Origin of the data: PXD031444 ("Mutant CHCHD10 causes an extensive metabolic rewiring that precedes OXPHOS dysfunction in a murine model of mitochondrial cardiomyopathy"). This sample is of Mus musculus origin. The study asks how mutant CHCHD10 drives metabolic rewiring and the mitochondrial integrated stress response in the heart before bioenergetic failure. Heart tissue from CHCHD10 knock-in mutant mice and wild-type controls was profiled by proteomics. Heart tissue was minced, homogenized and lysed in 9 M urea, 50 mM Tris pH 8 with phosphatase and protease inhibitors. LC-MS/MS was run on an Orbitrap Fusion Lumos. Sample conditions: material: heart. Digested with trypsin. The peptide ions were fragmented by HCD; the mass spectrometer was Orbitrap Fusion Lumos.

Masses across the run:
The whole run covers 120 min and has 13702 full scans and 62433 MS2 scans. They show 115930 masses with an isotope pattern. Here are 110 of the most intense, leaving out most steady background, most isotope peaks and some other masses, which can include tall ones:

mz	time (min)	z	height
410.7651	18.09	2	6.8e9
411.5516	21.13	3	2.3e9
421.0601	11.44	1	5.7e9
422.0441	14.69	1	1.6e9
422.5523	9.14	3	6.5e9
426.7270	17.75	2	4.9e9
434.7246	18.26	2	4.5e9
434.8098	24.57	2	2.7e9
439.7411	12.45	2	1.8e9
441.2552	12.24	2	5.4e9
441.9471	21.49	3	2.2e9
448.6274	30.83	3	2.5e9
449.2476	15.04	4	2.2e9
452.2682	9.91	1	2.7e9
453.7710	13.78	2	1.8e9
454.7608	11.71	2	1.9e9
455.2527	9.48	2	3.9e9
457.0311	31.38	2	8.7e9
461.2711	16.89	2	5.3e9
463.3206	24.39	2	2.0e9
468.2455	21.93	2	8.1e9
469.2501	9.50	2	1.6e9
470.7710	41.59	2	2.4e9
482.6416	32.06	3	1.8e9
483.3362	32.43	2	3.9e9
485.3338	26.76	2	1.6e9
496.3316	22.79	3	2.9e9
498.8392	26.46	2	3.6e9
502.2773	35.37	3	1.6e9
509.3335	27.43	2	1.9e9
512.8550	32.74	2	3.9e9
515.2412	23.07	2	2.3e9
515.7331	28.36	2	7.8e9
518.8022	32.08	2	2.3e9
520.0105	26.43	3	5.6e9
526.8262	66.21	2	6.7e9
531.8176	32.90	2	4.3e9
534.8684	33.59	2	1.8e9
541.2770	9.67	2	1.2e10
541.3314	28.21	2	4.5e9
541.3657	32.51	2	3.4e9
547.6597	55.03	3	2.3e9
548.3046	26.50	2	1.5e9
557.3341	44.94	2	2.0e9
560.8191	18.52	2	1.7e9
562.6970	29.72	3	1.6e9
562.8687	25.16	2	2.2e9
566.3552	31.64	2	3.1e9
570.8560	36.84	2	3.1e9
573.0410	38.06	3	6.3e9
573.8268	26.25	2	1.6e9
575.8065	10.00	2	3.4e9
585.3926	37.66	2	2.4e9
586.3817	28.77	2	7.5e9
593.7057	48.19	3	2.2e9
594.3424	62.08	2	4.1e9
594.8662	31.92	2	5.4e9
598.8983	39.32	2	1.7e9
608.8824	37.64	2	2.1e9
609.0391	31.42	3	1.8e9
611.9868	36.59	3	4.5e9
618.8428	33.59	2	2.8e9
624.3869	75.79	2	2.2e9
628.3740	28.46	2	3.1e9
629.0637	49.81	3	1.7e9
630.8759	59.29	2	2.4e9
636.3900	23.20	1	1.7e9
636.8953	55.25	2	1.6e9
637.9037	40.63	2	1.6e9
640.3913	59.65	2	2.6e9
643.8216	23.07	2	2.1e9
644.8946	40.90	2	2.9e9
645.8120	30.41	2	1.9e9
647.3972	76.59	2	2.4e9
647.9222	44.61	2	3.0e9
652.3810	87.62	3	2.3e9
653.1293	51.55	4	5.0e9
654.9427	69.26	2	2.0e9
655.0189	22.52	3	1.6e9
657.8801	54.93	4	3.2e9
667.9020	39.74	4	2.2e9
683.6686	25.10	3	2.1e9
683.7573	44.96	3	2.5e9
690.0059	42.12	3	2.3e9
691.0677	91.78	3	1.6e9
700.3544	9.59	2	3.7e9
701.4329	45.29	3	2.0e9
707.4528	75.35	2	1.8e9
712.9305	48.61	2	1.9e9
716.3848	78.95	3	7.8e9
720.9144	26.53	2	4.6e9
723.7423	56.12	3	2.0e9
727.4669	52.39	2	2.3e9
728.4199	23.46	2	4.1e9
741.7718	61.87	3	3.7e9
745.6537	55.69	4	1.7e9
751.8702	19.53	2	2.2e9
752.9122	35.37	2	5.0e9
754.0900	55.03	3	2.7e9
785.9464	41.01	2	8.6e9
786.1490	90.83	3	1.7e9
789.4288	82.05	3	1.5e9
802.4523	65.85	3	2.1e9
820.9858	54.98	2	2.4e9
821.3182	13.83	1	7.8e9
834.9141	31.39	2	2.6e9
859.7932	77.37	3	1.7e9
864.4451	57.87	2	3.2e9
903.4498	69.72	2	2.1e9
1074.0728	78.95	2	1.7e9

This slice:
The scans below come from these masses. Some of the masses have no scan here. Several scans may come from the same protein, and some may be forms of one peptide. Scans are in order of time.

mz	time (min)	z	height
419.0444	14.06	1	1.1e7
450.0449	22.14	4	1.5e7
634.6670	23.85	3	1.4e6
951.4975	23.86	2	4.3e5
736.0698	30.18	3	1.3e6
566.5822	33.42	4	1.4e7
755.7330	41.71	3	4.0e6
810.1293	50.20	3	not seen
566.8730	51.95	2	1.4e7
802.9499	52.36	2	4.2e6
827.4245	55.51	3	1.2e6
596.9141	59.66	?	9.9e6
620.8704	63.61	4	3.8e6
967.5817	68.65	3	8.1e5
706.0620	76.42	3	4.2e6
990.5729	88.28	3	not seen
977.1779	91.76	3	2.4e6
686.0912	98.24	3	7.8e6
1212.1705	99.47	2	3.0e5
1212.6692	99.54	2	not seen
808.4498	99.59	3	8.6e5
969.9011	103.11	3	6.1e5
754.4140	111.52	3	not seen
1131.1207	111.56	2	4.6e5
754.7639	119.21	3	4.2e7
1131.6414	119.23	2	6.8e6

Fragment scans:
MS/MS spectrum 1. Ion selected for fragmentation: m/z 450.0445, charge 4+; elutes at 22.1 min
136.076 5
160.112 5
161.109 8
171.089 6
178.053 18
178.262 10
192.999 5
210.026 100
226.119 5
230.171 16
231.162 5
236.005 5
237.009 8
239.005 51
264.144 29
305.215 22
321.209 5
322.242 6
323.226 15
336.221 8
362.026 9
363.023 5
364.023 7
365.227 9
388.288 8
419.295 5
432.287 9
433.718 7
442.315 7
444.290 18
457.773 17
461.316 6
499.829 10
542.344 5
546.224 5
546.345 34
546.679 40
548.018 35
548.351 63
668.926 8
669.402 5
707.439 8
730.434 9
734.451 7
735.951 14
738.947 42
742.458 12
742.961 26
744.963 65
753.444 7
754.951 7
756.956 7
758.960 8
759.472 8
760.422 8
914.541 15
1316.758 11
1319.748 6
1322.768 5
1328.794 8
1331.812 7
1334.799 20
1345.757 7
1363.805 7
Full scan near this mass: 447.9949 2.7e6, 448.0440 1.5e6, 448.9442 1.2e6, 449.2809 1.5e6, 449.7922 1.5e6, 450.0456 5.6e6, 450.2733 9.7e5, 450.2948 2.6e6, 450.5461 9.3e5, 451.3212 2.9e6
Best hit: (tmtpro)-RPQIDK(tmtpro)K(tmtpro) [0.90]
Protein: Thioredoxin-related transmembrane protein 2 (Tmx2, Q9D710)
Peak assignments: y2^2 = 442.315, y3^2 = 499.829, y6^2 = 668.926, b1 = 461.316, b1^2 = 231.162, b5 = 914.541, b5^2 = 457.773, b3-NH3 = 669.402, whole tag = 305.215

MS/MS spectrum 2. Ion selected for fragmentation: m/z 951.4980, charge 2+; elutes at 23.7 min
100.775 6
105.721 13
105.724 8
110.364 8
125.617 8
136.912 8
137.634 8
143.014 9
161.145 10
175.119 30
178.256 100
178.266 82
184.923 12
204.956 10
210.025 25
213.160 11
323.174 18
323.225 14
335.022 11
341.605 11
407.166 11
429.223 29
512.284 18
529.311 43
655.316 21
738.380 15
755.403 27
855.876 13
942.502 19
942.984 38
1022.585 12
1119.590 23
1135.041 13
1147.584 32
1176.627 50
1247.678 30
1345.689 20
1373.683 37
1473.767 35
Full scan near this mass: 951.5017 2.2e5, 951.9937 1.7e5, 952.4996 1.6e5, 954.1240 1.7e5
Best hit: NSARPEAPGPAVPEPASVR [0.90]
Protein: Synaptopodin 2-like protein (Synpo2l, Q8BWB1)
Peak assignments: y1 = 175.119, y5 = 529.311, y7 = 755.403, y12 = 1176.627, y13 = 1247.678, y15 = 1473.767, b4 = 429.223, b6 = 655.316, b12 = 1147.584, b14 = 1373.683, y5-NH3 = 512.284, y7-NH3 = 738.380, a12 = 1119.590, a14 = 1345.689, prec-NH3^2 = 942.984, int(APGP) = 323.174

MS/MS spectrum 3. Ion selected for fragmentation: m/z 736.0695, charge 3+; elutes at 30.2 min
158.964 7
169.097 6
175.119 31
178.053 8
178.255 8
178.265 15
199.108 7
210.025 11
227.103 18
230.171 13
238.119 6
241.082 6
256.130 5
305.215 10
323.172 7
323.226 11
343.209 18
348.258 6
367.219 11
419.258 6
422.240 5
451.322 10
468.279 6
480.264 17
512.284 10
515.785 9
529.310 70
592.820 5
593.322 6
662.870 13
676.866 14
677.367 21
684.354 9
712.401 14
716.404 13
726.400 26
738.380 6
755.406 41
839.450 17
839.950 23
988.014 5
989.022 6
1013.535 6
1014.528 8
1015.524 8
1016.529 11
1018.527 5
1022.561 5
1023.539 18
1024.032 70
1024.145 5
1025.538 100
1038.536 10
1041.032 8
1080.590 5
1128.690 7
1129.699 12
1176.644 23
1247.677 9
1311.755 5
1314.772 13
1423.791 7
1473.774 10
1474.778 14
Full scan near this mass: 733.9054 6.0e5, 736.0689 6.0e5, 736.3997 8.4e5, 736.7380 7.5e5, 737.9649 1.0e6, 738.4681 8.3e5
Against scan 2, this peptide measures about 304.21 Da heavier. Recurring here: that scan's y1, y5, y7, y12, y13 and y15.
Best hit: (tmtpro)-NSARPEAPGPAVPEPASVR [0.99]
Protein: Synaptopodin 2-like protein (Synpo2l, Q8BWB1)
Peak assignments: y1 = 175.119, y5 = 529.310, y7 = 755.406, y10 = 1022.561, y12 = 1176.644, y13 = 1247.677, y15 = 1473.774, b1 = 419.258, b4^2 = 367.219, b6^2 = 480.264, b7^2 = 515.785, b9^2 = 592.820, b11^2 = 676.866, b12^2 = 726.400, b14^2 = 839.450, y3-H2O = 343.209, y5-NH3 = 512.284, y7-NH3 = 738.380, b4-NH3 = 716.404, b7-NH3 = 1013.535, int(PAS-H2O) = 238.119, int(PAS) = 256.130, int(APGP) = 323.172, int(PGPAV) = 422.240, whole tag = 305.215, b9^2 M+1 = 593.322, b11^2 M+1 = 677.367, b14^2 M+1 = 839.950, y15 M+1 = 1474.778

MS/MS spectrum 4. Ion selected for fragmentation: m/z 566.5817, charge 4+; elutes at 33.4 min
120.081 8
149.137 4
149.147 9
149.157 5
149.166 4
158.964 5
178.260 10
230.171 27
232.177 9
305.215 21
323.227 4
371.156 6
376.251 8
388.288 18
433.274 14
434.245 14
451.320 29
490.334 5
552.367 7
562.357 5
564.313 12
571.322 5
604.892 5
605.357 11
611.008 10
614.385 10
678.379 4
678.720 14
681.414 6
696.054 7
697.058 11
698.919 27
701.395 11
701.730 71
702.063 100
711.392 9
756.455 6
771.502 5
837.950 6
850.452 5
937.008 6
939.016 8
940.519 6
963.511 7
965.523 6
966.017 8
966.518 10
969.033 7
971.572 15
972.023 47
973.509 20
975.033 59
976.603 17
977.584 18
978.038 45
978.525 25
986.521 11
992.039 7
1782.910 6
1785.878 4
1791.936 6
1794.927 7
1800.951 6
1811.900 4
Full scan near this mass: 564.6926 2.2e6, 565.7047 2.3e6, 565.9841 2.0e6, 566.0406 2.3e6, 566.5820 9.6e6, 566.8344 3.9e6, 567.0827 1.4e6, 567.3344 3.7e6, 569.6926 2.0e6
Best hit: (tmtpro)-QMFRPGK(tmtpro)EETK(tmtpro) [0.99]
Protein: Synaptopodin 2-like protein (Synpo2l, Q8BWB1)
Peak assignments: y1 = 451.320, y2 = 552.367, y3 = 681.414, y7^2 = 698.919, b1 = 433.274, b2 = 564.313, b4^2 = 434.245, b9^3 = 571.322, b4-NH3 = 850.452, immonium F = 120.081, whole tag = 305.215

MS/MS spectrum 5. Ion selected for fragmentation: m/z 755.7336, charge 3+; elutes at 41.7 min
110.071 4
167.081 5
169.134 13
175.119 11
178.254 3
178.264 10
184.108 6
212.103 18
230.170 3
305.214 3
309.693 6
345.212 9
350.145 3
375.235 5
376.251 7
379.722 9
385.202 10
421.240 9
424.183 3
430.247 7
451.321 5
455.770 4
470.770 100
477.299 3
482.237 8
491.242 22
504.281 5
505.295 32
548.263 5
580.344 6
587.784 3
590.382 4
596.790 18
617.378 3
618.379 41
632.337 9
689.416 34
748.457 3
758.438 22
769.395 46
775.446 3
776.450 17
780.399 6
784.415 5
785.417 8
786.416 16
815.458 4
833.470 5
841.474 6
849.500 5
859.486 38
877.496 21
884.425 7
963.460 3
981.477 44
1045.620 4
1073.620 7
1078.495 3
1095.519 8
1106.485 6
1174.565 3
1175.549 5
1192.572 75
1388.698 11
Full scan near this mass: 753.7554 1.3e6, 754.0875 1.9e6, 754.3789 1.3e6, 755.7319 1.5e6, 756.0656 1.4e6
Best hit: (tmtpro)-AELASTPVPNPDHQESLR [0.99]
Protein: Synaptopodin 2-like protein (Synpo2l, Q8BWB1)
Peak assignments: y1 = 175.119, y3 = 375.235, y4 = 504.281, y5 = 632.337, y6 = 769.395, y6^2 = 385.202, y7 = 884.425, y8 = 981.477, y8^2 = 491.242, y9 = 1095.519, y9^2 = 548.263, y10 = 1192.572, y10^2 = 596.790, y12 = 1388.698, b1 = 376.251, b2 = 505.295, b3 = 618.379, b4 = 689.416, b5 = 776.450, b6 = 877.496, b8 = 1073.620, y8-H2O = 963.460, y8-H2O^2 = 482.237, y9-NH3 = 1078.495, y10-H2O = 1174.565, y10-NH3 = 1175.549, y10-H2O^2 = 587.784, b5-H2O = 758.438, b6-H2O = 859.486, a2 = 477.299, a3 = 590.382, a5 = 748.457, a6 = 849.500, a8 = 1045.620, int(PN-CO) = 184.108, int(PN) = 212.103, int(PDH) = 350.145, int(PNPD) = 424.183, immonium H = 110.071, whole tag = 305.214

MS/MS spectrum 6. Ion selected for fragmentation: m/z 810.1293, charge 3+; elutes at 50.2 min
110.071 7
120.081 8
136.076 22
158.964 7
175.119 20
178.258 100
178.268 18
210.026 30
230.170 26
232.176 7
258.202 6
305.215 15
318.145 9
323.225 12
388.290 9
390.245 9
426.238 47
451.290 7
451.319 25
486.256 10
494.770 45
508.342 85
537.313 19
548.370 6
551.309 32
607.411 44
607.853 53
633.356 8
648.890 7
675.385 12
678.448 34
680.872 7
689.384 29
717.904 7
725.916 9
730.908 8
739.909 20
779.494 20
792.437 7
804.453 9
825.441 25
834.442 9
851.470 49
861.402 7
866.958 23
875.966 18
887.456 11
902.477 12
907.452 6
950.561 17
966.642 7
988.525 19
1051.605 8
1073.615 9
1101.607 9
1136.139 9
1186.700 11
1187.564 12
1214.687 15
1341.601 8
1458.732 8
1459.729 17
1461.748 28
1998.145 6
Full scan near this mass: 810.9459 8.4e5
Best hit: (tmtpro)-QRFDHILYTGNTAVGK(tmtpro) [0.98]
Protein: Aldehyde dehydrogenase family 3 member A2 (Aldh3a2, P47740)
Peak assignments: y1 = 451.319, y2 = 508.342, y3 = 607.411, y4 = 678.448, y5 = 779.494, y7 = 950.561, y8 = 1051.605, b4 = 851.470, b4^2 = 426.238, b5 = 988.525, b5^2 = 494.770, b6 = 1101.607, b6^2 = 551.309, b7 = 1214.687, b7^2 = 607.853, b8^2 = 689.384, b9^2 = 739.909, b11^2 = 825.441, b12^2 = 875.966, b4-NH3 = 834.442, b5-NH3^2 = 486.256, b8-NH3^2 = 680.872, b9-H2O^2 = 730.908, b12-H2O^2 = 866.958, b13-H2O^2 = 902.477, a6 = 1073.615, a7 = 1186.700, prec-NH3^3 = 804.453, immonium H = 110.071, immonium F = 120.081, immonium Y = 136.076, whole tag = 305.215

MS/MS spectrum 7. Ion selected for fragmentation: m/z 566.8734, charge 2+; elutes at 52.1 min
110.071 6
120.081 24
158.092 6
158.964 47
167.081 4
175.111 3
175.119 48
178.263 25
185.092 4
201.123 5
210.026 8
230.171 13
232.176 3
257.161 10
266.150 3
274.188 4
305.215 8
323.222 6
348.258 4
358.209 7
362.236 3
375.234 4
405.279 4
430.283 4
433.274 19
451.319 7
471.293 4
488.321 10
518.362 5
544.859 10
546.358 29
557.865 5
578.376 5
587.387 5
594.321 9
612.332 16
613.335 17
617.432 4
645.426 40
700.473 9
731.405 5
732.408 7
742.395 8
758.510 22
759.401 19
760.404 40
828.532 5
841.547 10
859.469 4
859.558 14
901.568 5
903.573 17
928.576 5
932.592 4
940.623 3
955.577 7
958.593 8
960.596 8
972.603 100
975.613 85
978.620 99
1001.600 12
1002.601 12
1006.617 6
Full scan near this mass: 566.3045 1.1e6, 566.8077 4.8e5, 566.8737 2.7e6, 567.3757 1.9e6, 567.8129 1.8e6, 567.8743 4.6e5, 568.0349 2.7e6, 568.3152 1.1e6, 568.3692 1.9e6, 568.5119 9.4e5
Best hit: (tmtpro)-QLVLTVR [0.99]
Protein: Synaptopodin 2-like protein (Synpo2l, Q8BWB1)
Peak assignments: y1 = 175.119, y2 = 274.188, y3 = 375.234, y4 = 488.321, y5 = 587.387, y6 = 700.473, b1 = 433.274, b2 = 546.358, b3 = 645.426, b4 = 758.510, b5 = 859.558, y1-NH3 = 158.092, y2-NH3 = 257.161, y3-NH3 = 358.209, y4-NH3 = 471.293, b5-H2O = 841.547, b6-H2O = 940.623, a1 = 405.279, a2 = 518.362, a3 = 617.432, prec-H2O^2 = 557.865, whole tag = 305.215

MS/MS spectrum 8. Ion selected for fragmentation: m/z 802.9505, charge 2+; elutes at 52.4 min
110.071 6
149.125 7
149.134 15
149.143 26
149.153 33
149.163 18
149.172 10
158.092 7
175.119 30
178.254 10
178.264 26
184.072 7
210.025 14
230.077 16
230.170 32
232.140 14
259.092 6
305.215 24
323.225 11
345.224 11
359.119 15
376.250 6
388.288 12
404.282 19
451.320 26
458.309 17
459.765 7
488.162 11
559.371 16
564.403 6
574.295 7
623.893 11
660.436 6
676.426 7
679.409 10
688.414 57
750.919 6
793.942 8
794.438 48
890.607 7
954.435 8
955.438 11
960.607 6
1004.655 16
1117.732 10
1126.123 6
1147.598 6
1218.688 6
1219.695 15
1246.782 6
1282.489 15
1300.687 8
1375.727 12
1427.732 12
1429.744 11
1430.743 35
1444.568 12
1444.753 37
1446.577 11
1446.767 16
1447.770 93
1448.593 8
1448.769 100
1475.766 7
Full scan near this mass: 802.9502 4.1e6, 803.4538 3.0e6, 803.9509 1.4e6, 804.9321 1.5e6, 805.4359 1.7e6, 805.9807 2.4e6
Best hit: NDEELNK(tmtpro)LLGR [0.99]
Protein: Histone H2A.J (H2aj, Q8R1M2) (or a close relative)
Peak assignments: y1 = 175.119, y2 = 232.140, y3 = 345.224, y4 = 458.309, y5 = 890.607, y6 = 1004.655, y7 = 1117.732, y7^2 = 559.371, y8 = 1246.782, y8^2 = 623.893, y9^2 = 688.414, b2 = 230.077, b3 = 359.119, b4 = 488.162, b7 = 1147.598, b7^2 = 574.295, y1-NH3 = 158.092, y9-H2O^2 = 679.409, prec-H2O^2 = 793.942, prec-NH3^2 = 794.438, int(LNK(tmtpro)) = 660.436, whole tag = 305.215

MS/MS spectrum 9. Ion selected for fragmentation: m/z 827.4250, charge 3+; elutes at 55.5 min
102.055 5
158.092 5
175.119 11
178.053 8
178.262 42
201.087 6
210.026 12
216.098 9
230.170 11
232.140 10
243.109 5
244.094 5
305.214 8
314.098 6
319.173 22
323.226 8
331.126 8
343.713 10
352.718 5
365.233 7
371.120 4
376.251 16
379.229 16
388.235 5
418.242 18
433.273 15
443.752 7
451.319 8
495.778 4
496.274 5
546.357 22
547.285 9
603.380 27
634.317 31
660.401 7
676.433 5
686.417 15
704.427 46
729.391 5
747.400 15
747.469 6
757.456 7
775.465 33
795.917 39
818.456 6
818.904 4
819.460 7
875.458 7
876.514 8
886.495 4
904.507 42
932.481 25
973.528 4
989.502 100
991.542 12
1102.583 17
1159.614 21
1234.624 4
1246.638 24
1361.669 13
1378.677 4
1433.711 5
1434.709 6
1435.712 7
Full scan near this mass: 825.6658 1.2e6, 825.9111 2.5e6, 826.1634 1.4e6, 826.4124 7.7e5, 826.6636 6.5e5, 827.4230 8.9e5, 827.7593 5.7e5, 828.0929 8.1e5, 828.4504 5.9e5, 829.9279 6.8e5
Best hit: (tmtpro)-AGLGTAESQN(deam)SGLGGQLSEVSGR [0.98]
Protein: Synaptopodin 2-like protein (Synpo2l, Q8BWB1)
Peak assignments: y1 = 175.119, y2 = 232.140, y3 = 319.173, y4 = 418.242, y5 = 547.285, y6 = 634.317, y7 = 747.400, y8 = 875.458, y9 = 932.481, y10 = 989.502, y11 = 1102.583, y12 = 1159.614, y13 = 1246.638, y14 = 1361.669, b1 = 376.251, b2 = 433.273, b3 = 546.357, b4 = 603.380, b5 = 704.427, b6 = 775.465, b7 = 904.507, b8 = 991.542, b10 = 1234.624, b12 = 1378.677, y1-NH3 = 158.092, y7-H2O = 729.391, b5-H2O = 686.417, b6-H2O = 757.456, b7-H2O = 886.495, b8-H2O = 973.528, a5 = 676.433, a6 = 747.469, a7 = 876.514, int(AE) = 201.087, int(SQ) = 216.098, int(GGQ) = 243.109, int(QN(deam)) = 244.094, int(SQN(deam)) = 331.126, immonium E = 102.055, whole tag = 305.214

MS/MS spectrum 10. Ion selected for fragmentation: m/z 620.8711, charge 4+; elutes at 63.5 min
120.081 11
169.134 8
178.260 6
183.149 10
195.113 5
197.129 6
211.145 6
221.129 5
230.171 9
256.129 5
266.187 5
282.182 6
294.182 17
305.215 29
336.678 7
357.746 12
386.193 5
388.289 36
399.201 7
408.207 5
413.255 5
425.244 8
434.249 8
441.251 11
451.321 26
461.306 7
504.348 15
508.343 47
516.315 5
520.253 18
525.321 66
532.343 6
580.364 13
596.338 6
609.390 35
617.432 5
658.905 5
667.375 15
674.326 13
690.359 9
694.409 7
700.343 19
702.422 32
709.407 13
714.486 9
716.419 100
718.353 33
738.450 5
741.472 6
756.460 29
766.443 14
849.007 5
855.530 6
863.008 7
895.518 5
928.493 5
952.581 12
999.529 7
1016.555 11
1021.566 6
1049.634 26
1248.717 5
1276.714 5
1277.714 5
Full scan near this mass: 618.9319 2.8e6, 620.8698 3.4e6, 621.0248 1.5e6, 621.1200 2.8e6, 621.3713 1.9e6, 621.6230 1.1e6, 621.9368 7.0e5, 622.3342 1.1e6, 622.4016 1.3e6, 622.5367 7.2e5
Best hit: DRTFPTPIAK(tmtpro)PPVFTGK(tmtpro) [0.99]
Protein: Lipoamide acyltransferase component of branched-chain alpha-keto acid dehydrogenase complex, mitochondrial (Dbt, P53395)
Peak assignments: y1 = 451.321, y2 = 508.343, y3 = 609.390, y4 = 756.460, y5 = 855.530, y6 = 952.581, y7 = 1049.634, y7^2 = 525.321, y8^2 = 741.472, b4 = 520.253, b6 = 718.353, b7^2 = 408.207, b8 = 928.493, b9 = 999.529, b10^2 = 716.419, b13^2 = 863.008, y4-H2O = 738.450, y7-H2O^2 = 516.315, b6-H2O = 700.343, b7-H2O^2 = 399.201, a6 = 690.359, int(PV-CO) = 169.134, int(PI-CO) = 183.149, int(PP) = 195.113, int(PV) = 197.129, int(PI) = 211.145, int(PIA) = 282.182, int(PPV) = 294.182, int(PPVF) = 441.251, int(AK(tmtpro)) = 504.348, int(IAK(tmtpro)) = 617.432, int(PIAK(tmtpro)) = 714.486, immonium F = 120.081, whole tag = 305.215

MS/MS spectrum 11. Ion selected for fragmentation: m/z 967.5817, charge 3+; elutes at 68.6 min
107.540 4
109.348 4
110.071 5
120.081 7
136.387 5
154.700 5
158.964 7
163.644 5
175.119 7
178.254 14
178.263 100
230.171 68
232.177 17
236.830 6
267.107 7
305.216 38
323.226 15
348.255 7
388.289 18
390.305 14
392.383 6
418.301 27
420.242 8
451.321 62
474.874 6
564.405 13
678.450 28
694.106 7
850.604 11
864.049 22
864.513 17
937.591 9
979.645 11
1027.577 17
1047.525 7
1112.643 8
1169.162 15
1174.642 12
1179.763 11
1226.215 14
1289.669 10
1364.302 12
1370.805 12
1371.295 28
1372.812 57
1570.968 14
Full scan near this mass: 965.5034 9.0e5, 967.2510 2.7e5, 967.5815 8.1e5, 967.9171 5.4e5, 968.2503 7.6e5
Best hit: (tmtpro)-IK(tmtpro)ETVK(tmtpro)DFYGENIK(tmtpro) [0.99]
Protein: Aldehyde dehydrogenase family 3 member A2 (Aldh3a2, P47740)
Peak assignments: y1 = 451.321, y2 = 564.405, y3 = 678.450, y5 = 864.513, y6 = 1027.577, y7 = 1174.642, y8 = 1289.669, b1 = 418.301, b2 = 850.604, b3 = 979.645, b5 = 1179.763, b7^2 = 864.049, b8^2 = 937.591, b12^2 = 1169.162, a1 = 390.305, immonium F = 120.081, whole tag = 305.216

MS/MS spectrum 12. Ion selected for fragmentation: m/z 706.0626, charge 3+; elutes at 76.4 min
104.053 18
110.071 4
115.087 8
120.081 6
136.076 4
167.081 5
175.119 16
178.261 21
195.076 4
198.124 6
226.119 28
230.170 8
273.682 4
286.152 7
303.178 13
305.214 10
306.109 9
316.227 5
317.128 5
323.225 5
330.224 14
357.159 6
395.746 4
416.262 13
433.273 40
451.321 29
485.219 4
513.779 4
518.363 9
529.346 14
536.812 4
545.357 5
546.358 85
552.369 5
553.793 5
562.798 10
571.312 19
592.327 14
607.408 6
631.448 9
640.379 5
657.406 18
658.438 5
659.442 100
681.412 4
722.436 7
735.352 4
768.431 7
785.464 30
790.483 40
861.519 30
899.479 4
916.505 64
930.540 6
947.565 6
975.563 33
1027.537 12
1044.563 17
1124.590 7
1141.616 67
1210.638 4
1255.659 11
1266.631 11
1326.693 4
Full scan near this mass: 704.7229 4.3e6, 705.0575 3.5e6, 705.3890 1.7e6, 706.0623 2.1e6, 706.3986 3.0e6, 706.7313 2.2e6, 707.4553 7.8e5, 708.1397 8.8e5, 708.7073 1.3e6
Best hit: (tmtpro)-QLIMANPQMQQLIQR [0.99]
Protein: Ubiquilin-2 (Ubqln2, Q9QZM0) (or a close relative)
Peak assignments: y1 = 175.119, y2 = 303.178, y3 = 416.262, y4 = 529.346, y5 = 657.406, y6 = 785.464, y7 = 916.505, y8 = 1044.563, y9 = 1141.616, y9^2 = 571.312, y10 = 1255.659, y11 = 1326.693, b1 = 433.273, b2 = 546.358, b3 = 659.442, b4 = 790.483, b5 = 861.519, b6 = 975.563, y2-NH3 = 286.152, y5-NH3 = 640.379, y6-NH3 = 768.431, y7-NH3 = 899.479, y8-NH3 = 1027.537, y9-NH3 = 1124.590, y9-NH3^2 = 562.798, a2 = 518.363, a3 = 631.448, a6 = 947.565, int(PQ-CO) = 198.124, int(PQ) = 226.119, int(MAN) = 317.128, int(PQM) = 357.159, int(PQMQ) = 485.219, immonium M = 104.053, whole tag = 305.214

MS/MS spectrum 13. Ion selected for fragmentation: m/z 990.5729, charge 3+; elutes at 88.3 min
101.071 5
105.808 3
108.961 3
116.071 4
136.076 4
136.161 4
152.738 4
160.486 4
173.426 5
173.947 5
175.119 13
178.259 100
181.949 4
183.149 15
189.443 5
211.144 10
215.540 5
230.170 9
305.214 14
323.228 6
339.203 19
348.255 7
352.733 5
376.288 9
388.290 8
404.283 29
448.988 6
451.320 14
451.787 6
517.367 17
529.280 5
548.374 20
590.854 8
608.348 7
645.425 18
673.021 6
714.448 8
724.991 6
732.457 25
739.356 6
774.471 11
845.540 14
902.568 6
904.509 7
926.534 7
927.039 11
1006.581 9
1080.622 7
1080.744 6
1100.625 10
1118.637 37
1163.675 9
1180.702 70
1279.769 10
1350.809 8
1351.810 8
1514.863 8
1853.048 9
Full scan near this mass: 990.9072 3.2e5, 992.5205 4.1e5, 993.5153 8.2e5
Best hit: (tmtpro)-VLQSLGSEPIQYAVPVVK(tmtpro)YDR [0.99]
Protein: Unconventional myosin-Ic (Myo1c, Q9WTI7)
Peak assignments: y1 = 175.119, y7 = 1180.702, y7^2 = 590.854, y8 = 1279.769, y9 = 1350.809, y13^2 = 926.534, b1 = 404.283, b2 = 517.367, b3 = 645.425, b4 = 732.457, b5 = 845.540, b6 = 902.568, b8 = 1118.637, y7-NH3 = 1163.675, b4-H2O = 714.448, b8-H2O = 1100.625, a1 = 376.288, int(PI-CO) = 183.149, int(PI) = 211.144, int(PIQ) = 339.203, immonium Q = 101.071, immonium Y = 136.076, whole tag = 305.214, y13^2 M+1 = 927.039, y9 M+1 = 1351.810

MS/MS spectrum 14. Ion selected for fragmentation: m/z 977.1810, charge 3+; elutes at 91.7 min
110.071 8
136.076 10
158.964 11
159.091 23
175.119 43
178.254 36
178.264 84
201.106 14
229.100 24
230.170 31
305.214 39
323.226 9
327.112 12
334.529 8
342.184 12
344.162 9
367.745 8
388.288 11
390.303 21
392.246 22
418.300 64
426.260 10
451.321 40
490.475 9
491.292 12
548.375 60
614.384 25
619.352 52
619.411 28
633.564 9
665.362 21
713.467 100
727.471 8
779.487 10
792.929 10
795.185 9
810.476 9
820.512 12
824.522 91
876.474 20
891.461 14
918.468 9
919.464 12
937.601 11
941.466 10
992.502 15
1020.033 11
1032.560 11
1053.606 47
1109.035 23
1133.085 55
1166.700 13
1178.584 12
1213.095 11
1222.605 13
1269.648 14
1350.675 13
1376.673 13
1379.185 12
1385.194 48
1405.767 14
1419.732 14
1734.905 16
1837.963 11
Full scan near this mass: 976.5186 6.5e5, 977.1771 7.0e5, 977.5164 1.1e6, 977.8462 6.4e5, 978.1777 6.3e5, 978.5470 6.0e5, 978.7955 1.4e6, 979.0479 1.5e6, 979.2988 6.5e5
Best hit: (tmtpro)-SLC(cam)PETWPMWAGRPQDGVAVLVR [0.90]
Protein: Unconventional myosin-Ic (Myo1c, Q9WTI7)
Peak assignments: y1 = 175.119, y7 = 713.467, y10 = 1053.606, y16^2 = 876.474, y18^2 = 1020.033, y20^2 = 1133.085, y21^2 = 1213.095, y22^2 = 1269.648, b1 = 392.246, b3 = 665.362, b5 = 891.461, b6 = 992.502, b7 = 1178.584, b16^2 = 1109.035, b19^2 = 1222.605, y8-H2O = 810.476, y16-NH3 = 1734.905, immonium W = 159.091, whole tag = 305.214

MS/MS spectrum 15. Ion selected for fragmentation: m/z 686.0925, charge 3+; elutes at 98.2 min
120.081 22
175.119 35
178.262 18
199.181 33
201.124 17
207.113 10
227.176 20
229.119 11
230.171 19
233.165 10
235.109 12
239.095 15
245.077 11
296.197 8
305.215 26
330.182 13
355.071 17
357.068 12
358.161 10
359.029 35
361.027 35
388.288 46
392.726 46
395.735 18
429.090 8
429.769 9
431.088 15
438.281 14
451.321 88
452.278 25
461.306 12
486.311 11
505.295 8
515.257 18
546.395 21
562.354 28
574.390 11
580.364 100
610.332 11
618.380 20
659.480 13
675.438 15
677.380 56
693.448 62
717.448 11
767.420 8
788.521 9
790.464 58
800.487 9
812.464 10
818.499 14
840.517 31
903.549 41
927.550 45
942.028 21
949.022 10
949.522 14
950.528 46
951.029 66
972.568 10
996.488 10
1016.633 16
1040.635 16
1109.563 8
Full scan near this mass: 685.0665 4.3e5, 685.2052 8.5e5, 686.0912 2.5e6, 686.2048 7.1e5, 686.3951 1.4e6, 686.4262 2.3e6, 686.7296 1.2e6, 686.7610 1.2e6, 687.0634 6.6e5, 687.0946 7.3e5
Best hit: ILK(tmtpro)EDILSFLEK(tmtpro) [0.99]
Protein: Lipoamide acyltransferase component of branched-chain alpha-keto acid dehydrogenase complex, mitochondrial (Dbt, P53395)
Peak assignments: y1 = 451.321, y2 = 580.364, y3 = 693.448, y4 = 840.517, y5 = 927.550, y6 = 1040.635, b2 = 227.176, b3 = 659.480, b4 = 788.521, b5 = 903.549, b5^2 = 452.278, b6 = 1016.633, y2-H2O = 562.354, y3-H2O = 675.438, a2 = 199.181, int(EDI) = 358.161, int(K(tmtpro)ED) = 677.380, int(LK(tmtpro)ED) = 790.464, immonium F = 120.081, whole tag = 305.215

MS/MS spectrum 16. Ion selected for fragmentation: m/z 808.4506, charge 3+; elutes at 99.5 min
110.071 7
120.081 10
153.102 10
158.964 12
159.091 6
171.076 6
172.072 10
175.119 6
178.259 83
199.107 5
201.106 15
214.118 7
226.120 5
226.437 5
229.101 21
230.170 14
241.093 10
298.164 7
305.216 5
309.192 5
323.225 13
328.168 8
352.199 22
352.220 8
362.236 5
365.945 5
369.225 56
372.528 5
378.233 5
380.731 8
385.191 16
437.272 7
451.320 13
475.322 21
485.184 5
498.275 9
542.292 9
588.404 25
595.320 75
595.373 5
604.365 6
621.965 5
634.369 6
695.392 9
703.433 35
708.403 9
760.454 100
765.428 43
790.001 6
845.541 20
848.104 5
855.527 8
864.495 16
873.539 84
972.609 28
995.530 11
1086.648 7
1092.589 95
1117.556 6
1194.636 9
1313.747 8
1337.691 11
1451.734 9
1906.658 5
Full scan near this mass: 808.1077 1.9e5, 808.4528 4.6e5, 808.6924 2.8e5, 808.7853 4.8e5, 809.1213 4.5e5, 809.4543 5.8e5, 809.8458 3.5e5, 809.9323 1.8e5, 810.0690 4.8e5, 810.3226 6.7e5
Best hit: (tmtpro)-GLLDGLVNGSTPMVGIPEPPR [0.99]
Protein: Synaptopodin 2-like protein (Synpo2l, Q8BWB1)
Peak assignments: y1 = 175.119, y3 = 369.225, y5 = 595.320, y5^2 = 298.164, y6 = 708.403, y7 = 765.428, y8 = 864.495, y9 = 995.530, y10 = 1092.589, y13 = 1337.691, y14 = 1451.734, b1 = 362.236, b2 = 475.322, b3 = 588.404, b4 = 703.433, b5 = 760.454, b6 = 873.539, b7 = 972.609, b8 = 1086.648, y3-NH3 = 352.199, b6-H2O = 855.527, b11-H2O = 1313.747, a6 = 845.541, int(NG) = 172.072, int(TP) = 199.107, int(PM-CO) = 201.106, int(VN) = 214.118, int(PM) = 229.101, int(PMV) = 328.168, int(PMVG) = 385.191, int(PMVGI) = 498.275, whole tag = 305.216

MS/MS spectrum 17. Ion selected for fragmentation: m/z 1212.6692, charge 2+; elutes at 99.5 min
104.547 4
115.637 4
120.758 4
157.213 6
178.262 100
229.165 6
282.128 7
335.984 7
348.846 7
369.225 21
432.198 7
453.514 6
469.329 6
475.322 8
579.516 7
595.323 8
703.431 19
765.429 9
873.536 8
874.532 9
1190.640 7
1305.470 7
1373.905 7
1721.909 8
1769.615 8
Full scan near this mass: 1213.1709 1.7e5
Best hit: (tmtpro)-GLLDGLVNGSTPMVGIPEPPR picked at isotope +1 [0.55]; or (tmtpro)-GLLDGLVN(deam)GSTPMVGIPEPPR [0.35]
Protein: Synaptopodin 2-like protein (Synpo2l, Q8BWB1)
Peak assignments (top candidate): y3 = 369.225, y5 = 595.323, y7 = 765.429, b2 = 475.322, b4 = 703.431, b6 = 873.536, b6 M+1 = 874.532

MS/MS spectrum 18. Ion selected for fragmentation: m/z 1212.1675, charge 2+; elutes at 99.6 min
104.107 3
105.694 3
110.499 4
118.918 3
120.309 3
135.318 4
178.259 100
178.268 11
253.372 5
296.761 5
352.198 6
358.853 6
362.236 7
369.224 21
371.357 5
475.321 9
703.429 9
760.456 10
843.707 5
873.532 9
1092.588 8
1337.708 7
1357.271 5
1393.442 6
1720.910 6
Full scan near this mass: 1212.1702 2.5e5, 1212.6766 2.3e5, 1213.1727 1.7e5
The same neutral mass as scan 16, in a different charge state and at about the same time. Recurring here: scan 16's b1, b2, b4, b5, b6, y3, y10 and y13.
Best hit: (tmtpro)-GLLDGLVNGSTPMVGIPEPPR [0.90]
Protein: Synaptopodin 2-like protein (Synpo2l, Q8BWB1)
Peak assignments: y3 = 369.224, y10 = 1092.588, y13 = 1337.708, y17 = 1720.910, b1 = 362.236, b2 = 475.321, b4 = 703.429, b5 = 760.456, b6 = 873.532, y3-NH3 = 352.198

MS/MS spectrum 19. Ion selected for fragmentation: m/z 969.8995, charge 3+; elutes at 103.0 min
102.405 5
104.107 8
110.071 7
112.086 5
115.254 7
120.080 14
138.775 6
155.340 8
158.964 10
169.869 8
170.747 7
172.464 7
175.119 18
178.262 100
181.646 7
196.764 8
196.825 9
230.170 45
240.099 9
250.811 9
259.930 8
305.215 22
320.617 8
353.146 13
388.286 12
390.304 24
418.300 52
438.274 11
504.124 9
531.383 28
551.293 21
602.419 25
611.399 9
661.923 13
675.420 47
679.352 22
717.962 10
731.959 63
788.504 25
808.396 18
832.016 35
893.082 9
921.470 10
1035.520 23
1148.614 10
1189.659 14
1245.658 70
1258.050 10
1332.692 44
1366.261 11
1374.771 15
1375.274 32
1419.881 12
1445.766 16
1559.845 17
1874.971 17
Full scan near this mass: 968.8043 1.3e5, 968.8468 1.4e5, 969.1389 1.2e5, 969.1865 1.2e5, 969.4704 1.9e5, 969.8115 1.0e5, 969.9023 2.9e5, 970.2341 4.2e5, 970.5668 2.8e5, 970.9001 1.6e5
Best hit: (tmtpro)-IIAK(tmtpro)GEELLSPLNLEQAAYAR [0.99]
Protein: Unconventional myosin-Ic (Myo1c, Q9WTI7)
Peak assignments: y1 = 175.119, y5 = 551.293, y6 = 679.352, y7 = 808.396, y8 = 921.470, y9 = 1035.520, y10 = 1148.614, y11 = 1245.658, y12 = 1332.692, y13 = 1445.766, b1 = 418.300, b2 = 531.383, b3 = 602.419, b7^2 = 675.420, b8^2 = 731.959, b9^2 = 788.504, b10^2 = 832.016, a1 = 390.304, int(PLNL) = 438.274, immonium R-NH3 = 112.086, whole tag = 305.215

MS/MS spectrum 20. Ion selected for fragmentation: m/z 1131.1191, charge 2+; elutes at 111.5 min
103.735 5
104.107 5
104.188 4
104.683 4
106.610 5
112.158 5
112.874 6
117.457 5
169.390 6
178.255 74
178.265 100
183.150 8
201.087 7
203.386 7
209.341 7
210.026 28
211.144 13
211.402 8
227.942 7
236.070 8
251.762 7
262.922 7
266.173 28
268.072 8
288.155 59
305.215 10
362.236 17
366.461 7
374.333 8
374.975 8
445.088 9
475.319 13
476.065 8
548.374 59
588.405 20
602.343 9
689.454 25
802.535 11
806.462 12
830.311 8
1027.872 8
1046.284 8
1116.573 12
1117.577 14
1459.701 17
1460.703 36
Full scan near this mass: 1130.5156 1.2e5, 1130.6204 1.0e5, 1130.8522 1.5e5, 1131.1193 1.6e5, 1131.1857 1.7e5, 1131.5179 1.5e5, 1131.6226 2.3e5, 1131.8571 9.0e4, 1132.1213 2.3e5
Best hit: (tmtpro)-GLLTIPMDNTEVAQWLR [0.90]
Protein: Golgi-specific brefeldin A-resistance guanine nucleotide exchange factor 1 (Gbf1, Q6DFZ1)
Peak assignments: y4 = 602.343, y9 = 1116.573, y12 = 1459.701, b1 = 362.236, b2 = 475.319, b3 = 588.405, b4 = 689.454, b5 = 802.535, whole tag = 305.215, y9 M+1 = 1117.577

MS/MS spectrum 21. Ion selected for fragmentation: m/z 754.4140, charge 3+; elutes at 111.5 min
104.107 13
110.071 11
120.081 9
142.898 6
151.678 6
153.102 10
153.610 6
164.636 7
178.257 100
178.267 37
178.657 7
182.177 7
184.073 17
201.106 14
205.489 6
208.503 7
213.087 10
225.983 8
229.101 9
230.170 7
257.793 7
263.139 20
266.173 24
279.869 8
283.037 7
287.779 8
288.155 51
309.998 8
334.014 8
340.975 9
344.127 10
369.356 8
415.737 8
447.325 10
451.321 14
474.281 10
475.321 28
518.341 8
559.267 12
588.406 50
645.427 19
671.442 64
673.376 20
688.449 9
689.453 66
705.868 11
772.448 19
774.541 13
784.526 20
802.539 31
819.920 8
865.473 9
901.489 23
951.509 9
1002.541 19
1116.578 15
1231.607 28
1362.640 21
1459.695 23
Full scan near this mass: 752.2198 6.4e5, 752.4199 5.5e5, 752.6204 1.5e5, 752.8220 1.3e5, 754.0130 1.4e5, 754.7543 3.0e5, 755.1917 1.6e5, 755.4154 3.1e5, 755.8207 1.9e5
Same neutral mass as scan 20, in a different charge state and at about the same time. The peaks in common include that scan's b2, b3, b4, b5, y9 and y12.
Best hit: (tmtpro)-GLLTIPMDNTEVAQWLR [0.99]
Protein: Golgi-specific brefeldin A-resistance guanine nucleotide exchange factor 1 (Gbf1, Q6DFZ1)
Peak assignments: y3 = 474.281, y5 = 673.376, y6 = 772.448, y7 = 901.489, y8 = 1002.541, y9 = 1116.578, y10 = 1231.607, y11 = 1362.640, y12 = 1459.695, b2 = 475.321, b3 = 588.406, b4 = 689.453, b5 = 802.539, b4-H2O = 671.442, b5-H2O = 784.526, a2 = 447.325, a5 = 774.541, int(PM-CO) = 201.106, int(PM) = 229.101, int(PMD) = 344.127

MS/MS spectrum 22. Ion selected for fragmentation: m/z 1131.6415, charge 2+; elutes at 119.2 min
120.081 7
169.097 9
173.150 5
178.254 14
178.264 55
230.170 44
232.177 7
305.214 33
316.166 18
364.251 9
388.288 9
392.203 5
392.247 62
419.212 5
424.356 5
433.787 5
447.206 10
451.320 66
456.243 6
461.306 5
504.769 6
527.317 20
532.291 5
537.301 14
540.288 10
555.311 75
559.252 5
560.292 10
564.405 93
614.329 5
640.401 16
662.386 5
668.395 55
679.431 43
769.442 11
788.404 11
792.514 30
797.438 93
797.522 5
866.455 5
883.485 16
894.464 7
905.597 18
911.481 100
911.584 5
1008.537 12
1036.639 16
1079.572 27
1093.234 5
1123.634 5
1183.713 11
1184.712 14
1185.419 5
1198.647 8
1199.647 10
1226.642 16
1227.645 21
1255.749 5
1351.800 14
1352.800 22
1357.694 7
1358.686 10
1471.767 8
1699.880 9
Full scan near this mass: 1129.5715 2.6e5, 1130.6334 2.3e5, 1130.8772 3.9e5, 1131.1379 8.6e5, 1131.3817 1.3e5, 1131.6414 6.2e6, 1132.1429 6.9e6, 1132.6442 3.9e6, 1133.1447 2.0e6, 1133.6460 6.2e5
Best hit: (tmtpro)-SYLENPAFMLLDLK(tmtpro) [0.99]
Protein: Lipoamide acyltransferase component of branched-chain alpha-keto acid dehydrogenase complex, mitochondrial (Dbt, P53395)
Peak assignments: y1 = 451.320, y2 = 564.405, y3 = 679.431, y4 = 792.514, y5 = 905.597, y6 = 1036.639, y7 = 1183.713, y9 = 1351.800, b1 = 392.247, b2 = 555.311, b3 = 668.395, b4 = 797.438, b5 = 911.481, b6 = 1008.537, b7 = 1079.572, b8 = 1226.642, b2-H2O = 537.301, a1 = 364.251, a2 = 527.317, a3 = 640.401, a4 = 769.442, a5 = 883.485, a8 = 1198.647, int(PA) = 169.097, int(PAF) = 316.166, int(FML) = 392.203, int(PAFM) = 447.206, int(PAFML) = 560.292, immonium F = 120.081, whole tag = 305.214, y7 M+1 = 1184.712, a8 M+1 = 1199.647, b8 M+1 = 1227.645, y9 M+1 = 1352.800

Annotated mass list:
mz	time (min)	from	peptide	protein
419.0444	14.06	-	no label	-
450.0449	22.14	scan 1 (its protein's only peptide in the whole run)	(tmtpro)-RPQIDK(tmtpro)K(tmtpro)	Tmx2 (rests on one peptide)
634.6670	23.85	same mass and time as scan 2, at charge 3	NSARPEAPGPAVPEPASVR	Synpo2l
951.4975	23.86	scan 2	NSARPEAPGPAVPEPASVR	Synpo2l
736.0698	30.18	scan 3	(tmtpro)-NSARPEAPGPAVPEPASVR	Synpo2l
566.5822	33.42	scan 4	(tmtpro)-QMFRPGK(tmtpro)EETK(tmtpro)	Synpo2l
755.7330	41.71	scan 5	(tmtpro)-AELASTPVPNPDHQESLR	Synpo2l
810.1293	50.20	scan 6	(tmtpro)-QRFDHILYTGNTAVGK(tmtpro)	Aldh3a2
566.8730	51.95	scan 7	(tmtpro)-QLVLTVR	Synpo2l
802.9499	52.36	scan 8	NDEELNK(tmtpro)LLGR	H2aj (or a close relative)
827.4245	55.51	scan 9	(tmtpro)-AGLGTAESQN(deam)SGLGGQLSEVSGR	Synpo2l
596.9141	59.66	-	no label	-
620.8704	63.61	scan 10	DRTFPTPIAK(tmtpro)PPVFTGK(tmtpro)	Dbt
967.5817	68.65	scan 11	(tmtpro)-IK(tmtpro)ETVK(tmtpro)DFYGENIK(tmtpro)	Aldh3a2
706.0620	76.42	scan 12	(tmtpro)-QLIMANPQMQQLIQR	Ubqln2 (or a close relative)
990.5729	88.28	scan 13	(tmtpro)-VLQSLGSEPIQYAVPVVK(tmtpro)YDR	Myo1c
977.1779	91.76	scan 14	(tmtpro)-SLC(cam)PETWPMWAGRPQDGVAVLVR	Myo1c
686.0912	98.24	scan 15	ILK(tmtpro)EDILSFLEK(tmtpro)	Dbt
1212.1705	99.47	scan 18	(tmtpro)-GLLDGLVNGSTPMVGIPEPPR	Synpo2l
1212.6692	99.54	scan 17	(tmtpro)-GLLDGLVNGSTPMVGIPEPPR picked at isotope +1 (uncertain)	Synpo2l
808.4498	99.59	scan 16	(tmtpro)-GLLDGLVNGSTPMVGIPEPPR	Synpo2l
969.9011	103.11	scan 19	(tmtpro)-IIAK(tmtpro)GEELLSPLNLEQAAYAR	Myo1c
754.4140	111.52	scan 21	(tmtpro)-GLLTIPMDNTEVAQWLR	Gbf1
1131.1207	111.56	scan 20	(tmtpro)-GLLTIPMDNTEVAQWLR	Gbf1
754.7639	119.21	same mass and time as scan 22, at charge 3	(tmtpro)-SYLENPAFMLLDLK(tmtpro)	Dbt
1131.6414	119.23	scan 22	(tmtpro)-SYLENPAFMLLDLK(tmtpro)	Dbt

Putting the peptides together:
- Scans 2, 3, 4, 5, 7, 9, 16, 17 and 18: 6 peptides of Synaptopodin 2-like protein (Synpo2l, Q8BWB1). These scans cover residues 76-82, 361-383, 589-607, 632-642, 730-750 and 921-938 of its 975 residues.
- Scans 6 and 11: 2 peptides of Aldehyde dehydrogenase family 3 member A2 (Aldh3a2, P47740). These scans cover residues 176-191 and 261-274 of its 484 residues.
- Scans 10, 15 and 22: 3 peptides of Lipoamide acyltransferase component of branched-chain alpha-keto acid dehydrogenase complex, mitochondrial (Dbt, P53395). These scans cover residues 200-211, 234-250 and 469-482 of its 482 residues.
- Scans 13, 14 and 19: 3 peptides of Unconventional myosin-Ic (Myo1c, Q9WTI7). These scans cover residues 358-378, 677-699 and 910-930 of its 1063 residues.